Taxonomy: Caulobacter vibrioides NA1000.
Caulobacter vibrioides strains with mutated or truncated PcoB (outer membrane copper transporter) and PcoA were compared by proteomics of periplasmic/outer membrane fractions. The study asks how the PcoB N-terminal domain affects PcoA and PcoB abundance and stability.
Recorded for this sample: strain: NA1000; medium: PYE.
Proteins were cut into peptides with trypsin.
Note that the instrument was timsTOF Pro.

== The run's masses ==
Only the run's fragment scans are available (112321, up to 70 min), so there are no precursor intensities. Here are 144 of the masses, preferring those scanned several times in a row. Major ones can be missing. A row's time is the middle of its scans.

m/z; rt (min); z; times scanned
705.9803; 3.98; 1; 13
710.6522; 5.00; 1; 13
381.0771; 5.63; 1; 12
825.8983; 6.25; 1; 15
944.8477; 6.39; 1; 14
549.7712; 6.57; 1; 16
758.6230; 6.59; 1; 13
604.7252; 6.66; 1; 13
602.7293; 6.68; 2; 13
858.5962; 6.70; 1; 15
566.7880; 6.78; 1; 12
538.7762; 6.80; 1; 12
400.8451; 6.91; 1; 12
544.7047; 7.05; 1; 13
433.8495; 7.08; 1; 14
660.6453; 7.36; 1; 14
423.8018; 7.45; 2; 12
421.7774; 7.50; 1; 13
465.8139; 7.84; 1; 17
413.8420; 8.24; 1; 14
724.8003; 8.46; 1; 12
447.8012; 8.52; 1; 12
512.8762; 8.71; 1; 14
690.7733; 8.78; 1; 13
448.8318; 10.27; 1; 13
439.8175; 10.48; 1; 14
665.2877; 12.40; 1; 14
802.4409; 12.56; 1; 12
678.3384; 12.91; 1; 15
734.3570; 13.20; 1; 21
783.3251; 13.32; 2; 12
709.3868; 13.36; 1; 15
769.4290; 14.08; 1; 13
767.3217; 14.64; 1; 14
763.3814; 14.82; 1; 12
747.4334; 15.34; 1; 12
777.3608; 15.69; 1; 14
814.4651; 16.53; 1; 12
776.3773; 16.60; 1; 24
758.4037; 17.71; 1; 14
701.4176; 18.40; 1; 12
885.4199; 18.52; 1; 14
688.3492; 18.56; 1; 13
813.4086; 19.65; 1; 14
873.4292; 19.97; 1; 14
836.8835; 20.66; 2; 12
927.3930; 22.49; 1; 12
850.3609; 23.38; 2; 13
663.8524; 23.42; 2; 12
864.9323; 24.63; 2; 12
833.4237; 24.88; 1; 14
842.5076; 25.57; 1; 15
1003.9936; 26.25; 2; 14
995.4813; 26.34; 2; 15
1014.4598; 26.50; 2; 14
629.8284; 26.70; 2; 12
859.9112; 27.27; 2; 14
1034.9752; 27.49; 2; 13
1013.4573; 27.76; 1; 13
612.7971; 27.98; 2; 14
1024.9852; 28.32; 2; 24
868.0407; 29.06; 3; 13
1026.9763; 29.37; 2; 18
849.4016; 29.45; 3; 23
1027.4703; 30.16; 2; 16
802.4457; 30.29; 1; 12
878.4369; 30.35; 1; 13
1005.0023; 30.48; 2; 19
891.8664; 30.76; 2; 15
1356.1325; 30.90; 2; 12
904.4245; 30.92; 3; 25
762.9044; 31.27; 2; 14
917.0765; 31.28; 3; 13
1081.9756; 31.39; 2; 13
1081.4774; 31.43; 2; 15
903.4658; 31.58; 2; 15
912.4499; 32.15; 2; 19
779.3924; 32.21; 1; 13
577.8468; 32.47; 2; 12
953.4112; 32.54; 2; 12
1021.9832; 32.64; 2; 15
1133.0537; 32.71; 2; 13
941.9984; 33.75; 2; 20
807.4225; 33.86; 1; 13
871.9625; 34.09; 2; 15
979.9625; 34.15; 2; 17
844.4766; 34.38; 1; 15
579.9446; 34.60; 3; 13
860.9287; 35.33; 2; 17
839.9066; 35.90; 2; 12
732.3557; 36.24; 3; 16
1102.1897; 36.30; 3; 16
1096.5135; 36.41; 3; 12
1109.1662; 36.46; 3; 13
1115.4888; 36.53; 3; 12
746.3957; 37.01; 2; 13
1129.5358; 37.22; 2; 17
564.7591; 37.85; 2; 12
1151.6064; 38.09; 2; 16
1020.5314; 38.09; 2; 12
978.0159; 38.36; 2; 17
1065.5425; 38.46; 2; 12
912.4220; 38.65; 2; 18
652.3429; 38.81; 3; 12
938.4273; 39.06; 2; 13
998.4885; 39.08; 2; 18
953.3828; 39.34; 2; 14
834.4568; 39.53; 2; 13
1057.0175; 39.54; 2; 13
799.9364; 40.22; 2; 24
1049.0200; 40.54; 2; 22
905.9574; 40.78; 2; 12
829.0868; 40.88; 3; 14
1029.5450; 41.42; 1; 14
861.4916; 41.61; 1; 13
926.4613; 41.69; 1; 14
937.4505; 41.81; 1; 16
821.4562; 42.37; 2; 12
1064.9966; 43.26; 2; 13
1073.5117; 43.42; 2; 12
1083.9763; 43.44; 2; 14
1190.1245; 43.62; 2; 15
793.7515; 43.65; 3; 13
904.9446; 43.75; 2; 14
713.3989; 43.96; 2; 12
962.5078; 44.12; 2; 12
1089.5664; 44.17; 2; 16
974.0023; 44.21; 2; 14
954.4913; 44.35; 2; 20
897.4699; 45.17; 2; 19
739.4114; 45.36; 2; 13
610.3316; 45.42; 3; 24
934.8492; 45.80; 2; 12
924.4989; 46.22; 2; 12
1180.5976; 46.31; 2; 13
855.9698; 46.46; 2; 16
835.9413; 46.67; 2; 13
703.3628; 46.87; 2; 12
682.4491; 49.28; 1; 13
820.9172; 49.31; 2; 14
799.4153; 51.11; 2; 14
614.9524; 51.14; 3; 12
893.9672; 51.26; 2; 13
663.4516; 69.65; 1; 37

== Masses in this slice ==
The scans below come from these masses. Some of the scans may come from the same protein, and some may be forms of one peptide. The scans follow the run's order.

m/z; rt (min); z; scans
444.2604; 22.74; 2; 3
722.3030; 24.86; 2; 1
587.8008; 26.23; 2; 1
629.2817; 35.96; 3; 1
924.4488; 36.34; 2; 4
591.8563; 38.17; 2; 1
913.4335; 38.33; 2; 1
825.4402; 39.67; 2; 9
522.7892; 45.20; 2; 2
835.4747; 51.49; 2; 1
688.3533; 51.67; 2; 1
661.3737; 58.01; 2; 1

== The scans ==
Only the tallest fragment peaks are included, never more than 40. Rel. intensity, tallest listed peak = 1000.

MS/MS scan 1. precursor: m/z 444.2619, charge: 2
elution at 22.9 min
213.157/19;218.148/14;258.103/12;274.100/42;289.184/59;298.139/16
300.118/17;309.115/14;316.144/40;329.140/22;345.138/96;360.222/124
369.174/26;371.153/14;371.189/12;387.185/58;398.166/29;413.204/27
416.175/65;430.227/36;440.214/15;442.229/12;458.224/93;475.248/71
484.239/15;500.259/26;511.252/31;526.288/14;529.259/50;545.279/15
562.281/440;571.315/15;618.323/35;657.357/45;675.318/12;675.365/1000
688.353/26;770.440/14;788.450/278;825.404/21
What each peak is: {"y2": 218.148, "y3": 289.184, "y4": 360.222, "y5": 475.248, "y6": 562.281, "y7": 675.365, "y8": 788.450, "b2": 213.157, "y5-NH3": 458.224, "y7-H2O": 657.357, "y8-H2O": 770.440, "int SDA": 274.100, "int SDAA": 345.138, "int LSDA": 387.185}
Candidate peptides:
- VLLSDAAAK [99%]
From: Aconitate hydratase (acnA, A0A0H3CE29)

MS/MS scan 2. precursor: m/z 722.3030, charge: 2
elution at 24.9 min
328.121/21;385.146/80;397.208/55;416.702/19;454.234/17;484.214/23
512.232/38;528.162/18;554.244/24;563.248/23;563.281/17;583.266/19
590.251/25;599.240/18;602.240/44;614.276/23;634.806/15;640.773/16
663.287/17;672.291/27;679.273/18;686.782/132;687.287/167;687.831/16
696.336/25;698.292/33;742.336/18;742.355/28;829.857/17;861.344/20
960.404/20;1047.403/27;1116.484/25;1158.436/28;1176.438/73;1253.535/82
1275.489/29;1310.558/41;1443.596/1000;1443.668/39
What each peak is: {"y3": 328.121, "y4": 385.146, "y5": 484.214, "y6": 599.240, "y8": 861.344, "y10": 1047.403, "y11": 1176.438, "y12": 1275.489, "y13(2+)": 686.782, "b4": 397.208, "b5": 454.234, "b6": 583.266, "b7": 698.292, "b9": 960.404, "b11": 1116.484, "b12": 1253.535, "b13": 1310.558, "y11-H2O": 1158.436, "prec": 1443.596, "int PVEGE": 512.232, "y13(2+) isotope": 687.287}
Candidate peptides:
- APVEGEDFDVGHGD [99%]
From: Aconitate hydratase (acnA, A0A0H3CE29)

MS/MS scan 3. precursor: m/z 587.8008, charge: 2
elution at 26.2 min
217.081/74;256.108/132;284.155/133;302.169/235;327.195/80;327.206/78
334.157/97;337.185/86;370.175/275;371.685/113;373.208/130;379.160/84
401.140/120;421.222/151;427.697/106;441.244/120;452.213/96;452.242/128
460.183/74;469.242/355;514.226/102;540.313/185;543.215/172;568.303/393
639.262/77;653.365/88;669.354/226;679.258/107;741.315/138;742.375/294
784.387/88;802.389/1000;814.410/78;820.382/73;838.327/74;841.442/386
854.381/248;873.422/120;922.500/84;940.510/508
What each peak is: {"y3": 334.157, "y8": 802.389, "y9": 873.422, "b3": 302.169, "b4": 373.208, "b8": 742.375, "b9": 841.442, "b10": 940.510, "y2-H2O": 217.081, "y8-H2O": 784.387, "b3-H2O": 284.155, "b5-H2O": 452.242, "b10-H2O": 922.500, "int PGSQV": 469.242, "int PGSQVV": 568.303}
Candidate peptides:
- TSLAPGSQVVTD [85%]
From: Aconitate hydratase (acnA, A0A0H3CE29)

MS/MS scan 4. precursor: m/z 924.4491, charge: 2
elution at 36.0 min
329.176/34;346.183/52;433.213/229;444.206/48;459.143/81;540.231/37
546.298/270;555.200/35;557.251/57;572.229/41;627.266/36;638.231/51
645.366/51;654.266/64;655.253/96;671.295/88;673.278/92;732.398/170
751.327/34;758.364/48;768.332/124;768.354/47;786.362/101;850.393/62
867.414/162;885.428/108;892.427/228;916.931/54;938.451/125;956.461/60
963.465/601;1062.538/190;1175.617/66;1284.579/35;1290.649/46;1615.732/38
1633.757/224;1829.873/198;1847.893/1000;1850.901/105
What each peak is: {"y3": 346.183, "y4": 433.213, "y5": 546.298, "y6": 645.366, "y7": 732.398, "y8": 892.427, "y9": 963.465, "y10": 1062.538, "y11": 1175.617, "y12": 1290.649, "y15": 1633.757, "b4": 444.206, "b6": 673.278, "b7": 786.362, "b8": 885.428, "b9": 956.461, "y15-H2O": 1615.732, "b7-H2O": 768.354, "b8-H2O": 867.414, "b9-H2O": 938.451, "b12-H2O": 1284.579, "a7": 758.364, "prec": 1847.893, "int NDND": 459.143}
Candidate peptides:
- TINDNDLVAC(+57.02)SVLSGNR [99%]
From: Aconitate hydratase (acnA, A0A0H3CE29)

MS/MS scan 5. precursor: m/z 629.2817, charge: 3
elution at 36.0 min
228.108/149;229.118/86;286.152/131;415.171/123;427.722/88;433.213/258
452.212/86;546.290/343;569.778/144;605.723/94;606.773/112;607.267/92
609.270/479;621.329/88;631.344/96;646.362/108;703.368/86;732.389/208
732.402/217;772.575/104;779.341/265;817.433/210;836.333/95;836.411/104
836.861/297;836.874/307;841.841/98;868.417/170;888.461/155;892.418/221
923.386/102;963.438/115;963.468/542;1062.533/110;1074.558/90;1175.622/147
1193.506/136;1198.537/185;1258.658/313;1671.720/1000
Relative to scan 4, the neutral mass is about 37.94 Da heavier. The peaks in common include that scan's y4, y5, y7, y8, y9, y10 and y11. Shifted by that mass: that scan's b8 to 923.386, y15 to 1671.720.
What each peak is: {"y4": 433.213, "y5": 546.290, "y7": 732.402, "y8": 892.418, "y9": 963.468, "y10": 1062.533, "y11": 1175.622, "y14(2+)": 779.341, "y15": 1671.720, "b8": 923.386, "int DL": 229.118}
Candidate peptides:
- TINDNDLVAC(+57.02)SVLSGNR with a calcium ion in place of two protons (+37.947 Da); the site is not settled [90%]
From: Aconitate hydratase (acnA, A0A0H3CE29)

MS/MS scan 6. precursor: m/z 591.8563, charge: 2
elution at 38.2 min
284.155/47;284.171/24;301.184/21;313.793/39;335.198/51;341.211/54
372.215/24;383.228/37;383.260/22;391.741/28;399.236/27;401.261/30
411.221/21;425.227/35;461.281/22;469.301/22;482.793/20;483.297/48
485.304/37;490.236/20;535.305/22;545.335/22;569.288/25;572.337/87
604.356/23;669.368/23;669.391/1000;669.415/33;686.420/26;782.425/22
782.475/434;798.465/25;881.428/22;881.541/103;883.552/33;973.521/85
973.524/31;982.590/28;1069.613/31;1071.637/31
What each peak is: {"y3": 301.184, "y5": 485.304, "y6": 572.337, "y7": 669.391, "y7(2+)": 335.198, "y8": 782.475, "y8(2+)": 391.741, "y9": 881.541, "y10": 982.590, "y11": 1069.613, "y11(2+)": 535.305, "y10-H2O(2+)": 482.793, "b3-H2O": 284.155, "b4-H2O": 383.228}
Candidate peptides:
- LSTVLPSLAGPK [99%]
From: Aconitate hydratase (acnA, A0A0H3CE29)

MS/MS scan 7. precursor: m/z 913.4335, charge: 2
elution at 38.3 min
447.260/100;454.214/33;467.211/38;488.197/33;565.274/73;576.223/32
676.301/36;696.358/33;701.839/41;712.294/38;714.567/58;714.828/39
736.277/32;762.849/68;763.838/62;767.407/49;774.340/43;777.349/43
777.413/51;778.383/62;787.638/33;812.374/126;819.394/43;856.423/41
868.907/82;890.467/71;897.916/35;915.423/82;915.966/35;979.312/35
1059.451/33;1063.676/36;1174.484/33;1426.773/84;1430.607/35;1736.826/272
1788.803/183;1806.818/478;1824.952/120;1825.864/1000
What each peak is: {"y8": 767.407, "b10": 1059.451, "b15(2+)": 762.849, "b16(2+)": 812.374, "b17": 1736.826, "b17(2+)": 868.907, "b6-H2O": 565.274, "prec": 1825.864}
Candidate peptides:
- APVEGEDFDVGHGDVVIA [60%]
From: Aconitate hydratase (acnA, A0A0H3CE29), if the peptide is right

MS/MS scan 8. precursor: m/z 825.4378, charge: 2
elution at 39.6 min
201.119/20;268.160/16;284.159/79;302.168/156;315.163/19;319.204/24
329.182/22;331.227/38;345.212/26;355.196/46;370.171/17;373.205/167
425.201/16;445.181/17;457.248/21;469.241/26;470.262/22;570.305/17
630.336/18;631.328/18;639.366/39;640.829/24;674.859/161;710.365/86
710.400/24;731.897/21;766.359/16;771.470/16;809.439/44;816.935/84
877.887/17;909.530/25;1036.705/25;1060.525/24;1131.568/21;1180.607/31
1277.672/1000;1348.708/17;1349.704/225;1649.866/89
Compared with scan 3, the neutral mass is about 475.27 Da heavier. The peaks in common include scan 3's b3 and b4. Moved by the same mass: that scan's y3 to 809.439 (y7 here), y8 to 1277.672 (y12 here), y9 to 1348.708 (y13 here).
What each peak is: {"y6": 710.365, "y7": 809.439, "y11": 1180.607, "y12": 1277.672, "y13": 1348.708, "y13(2+)": 674.859, "b3": 302.168, "b4": 373.205, "b5": 470.262, "y12-H2O(2+)": 630.336, "b3-H2O": 284.159, "b4-H2O": 355.196, "a4": 345.212, "prec-NH3(2+)": 816.935, "prec": 1649.866, "int SQV": 315.163, "int PGSQ": 370.171, "int PGSQV": 469.241}
Candidate peptides:
- TSLAPGSQVVTDYLAK [90%]
From: Aconitate hydratase (acnA, A0A0H3CE29)

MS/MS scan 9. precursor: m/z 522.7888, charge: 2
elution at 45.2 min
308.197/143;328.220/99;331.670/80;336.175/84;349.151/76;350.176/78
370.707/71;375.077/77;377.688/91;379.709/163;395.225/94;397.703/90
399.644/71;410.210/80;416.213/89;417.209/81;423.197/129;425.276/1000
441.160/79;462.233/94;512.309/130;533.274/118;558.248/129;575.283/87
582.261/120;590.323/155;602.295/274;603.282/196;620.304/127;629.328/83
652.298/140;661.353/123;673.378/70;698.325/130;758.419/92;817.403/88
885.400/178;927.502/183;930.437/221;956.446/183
What each peak is: {"y3": 328.220, "y4": 425.276, "y5": 512.309, "b3": 349.151, "b4": 462.233, "b5": 533.274, "b6": 620.304, "b9": 927.502, "b6-H2O": 602.295, "b6-NH3": 603.282, "int PPL": 308.197}
Candidate peptides:
- ANYLASPPLV [99%]
From: Aconitate hydratase (acnA, A0A0H3CE29)

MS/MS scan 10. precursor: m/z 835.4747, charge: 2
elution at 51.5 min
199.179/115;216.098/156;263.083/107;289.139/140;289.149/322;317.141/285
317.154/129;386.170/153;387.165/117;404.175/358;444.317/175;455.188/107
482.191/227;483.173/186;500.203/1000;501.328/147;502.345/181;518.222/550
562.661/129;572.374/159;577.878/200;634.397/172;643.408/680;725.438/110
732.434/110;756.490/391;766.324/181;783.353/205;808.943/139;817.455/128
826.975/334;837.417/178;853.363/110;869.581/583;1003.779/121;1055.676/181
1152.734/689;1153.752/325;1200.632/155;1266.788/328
What each peak is: {"y4": 444.317, "y6": 572.374, "y7": 643.408, "y8": 756.490, "y9": 869.581, "y11": 1055.676, "y12": 1152.734, "y13": 1266.788, "b2": 216.098, "b3": 317.141, "b4": 404.175, "b5": 518.222, "b4-H2O": 386.170, "b5-H2O": 500.203, "b8-H2O": 783.353, "a3": 289.149, "prec-NH3(2+)": 826.975}
Candidate peptides:
- TNTSNPSVLIAAGLLAK [99%]
From: Aconitate hydratase (acnA, A0A0H3CE29)

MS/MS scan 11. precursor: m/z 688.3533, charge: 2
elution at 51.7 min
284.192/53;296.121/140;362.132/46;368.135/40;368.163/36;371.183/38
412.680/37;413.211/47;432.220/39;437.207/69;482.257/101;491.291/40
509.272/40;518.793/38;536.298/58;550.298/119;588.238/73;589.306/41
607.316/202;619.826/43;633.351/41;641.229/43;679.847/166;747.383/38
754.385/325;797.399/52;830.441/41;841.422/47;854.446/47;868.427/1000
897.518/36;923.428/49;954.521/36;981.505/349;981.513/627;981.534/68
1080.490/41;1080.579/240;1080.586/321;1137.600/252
What each peak is: {"y3": 296.121, "b4": 437.207, "b5": 550.298, "b6": 607.316, "b7": 754.385, "b8": 868.427, "b9": 981.513, "b10": 1080.586, "b11": 1137.600, "b6-H2O": 589.306, "b9-H2O(2+)": 482.257, "prec-NH3(2+)": 679.847, "int LGFN": 432.220}
Candidate peptides:
- HLDALGFNLVGYG [99%]
From: Aconitate hydratase (acnA, A0A0H3CE29)

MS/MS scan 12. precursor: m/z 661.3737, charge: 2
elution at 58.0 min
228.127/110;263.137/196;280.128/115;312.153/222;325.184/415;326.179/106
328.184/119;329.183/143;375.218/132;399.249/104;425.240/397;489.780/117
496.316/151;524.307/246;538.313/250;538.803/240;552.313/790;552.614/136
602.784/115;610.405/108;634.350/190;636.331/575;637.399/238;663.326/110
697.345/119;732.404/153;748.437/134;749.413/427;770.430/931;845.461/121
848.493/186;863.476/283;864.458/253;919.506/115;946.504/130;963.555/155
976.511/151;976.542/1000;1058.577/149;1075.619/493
What each peak is: {"y7": 770.430, "b3": 325.184, "b5": 552.313, "b7": 748.437, "b8": 863.476, "b9": 976.542, "b10": 1075.619, "y3-H2O": 328.184, "b8-H2O": 845.461, "b10-NH3": 1058.577, "int PVD": 312.153, "int PVDL": 425.240, "int PVDLV": 524.307, "int PLNPVD": 636.331}
Candidate peptides:
- INPLNPVDLVID [99%]
From: Aconitate hydratase (acnA, A0A0H3CE29)

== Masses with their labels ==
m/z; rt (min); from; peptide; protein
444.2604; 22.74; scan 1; VLLSDAAAK; acnA
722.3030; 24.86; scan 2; APVEGEDFDVGHGD; acnA
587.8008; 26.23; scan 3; TSLAPGSQVVTD; acnA
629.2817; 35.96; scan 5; TINDNDLVAC(+57.02)SVLSGNR with a calcium ion in place of two protons (+37.947 Da) (unlocalised); acnA
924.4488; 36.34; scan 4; TINDNDLVAC(+57.02)SVLSGNR; acnA
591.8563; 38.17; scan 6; LSTVLPSLAGPK; acnA
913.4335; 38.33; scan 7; APVEGEDFDVGHGDVVIA (uncertain); acnA, if the peptide is right
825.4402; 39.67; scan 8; TSLAPGSQVVTDYLAK; acnA
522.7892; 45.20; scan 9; ANYLASPPLV; acnA
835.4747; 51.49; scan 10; TNTSNPSVLIAAGLLAK; acnA
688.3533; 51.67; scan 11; HLDALGFNLVGYG; acnA
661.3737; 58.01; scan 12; INPLNPVDLVID; acnA

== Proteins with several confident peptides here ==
- Scans 1, 2, 3, 4, 5, 6, 8, 9, 10, 11 and 12: 10 peptides of Aconitate hydratase (acnA, A0A0H3CE29). These scans cover residues 119-130, 370-381, 387-395, 414-427, 437-453, 468-483, 489-501, 519-535 and 547-556 of its 895 residues. Scan 7 may belong here too.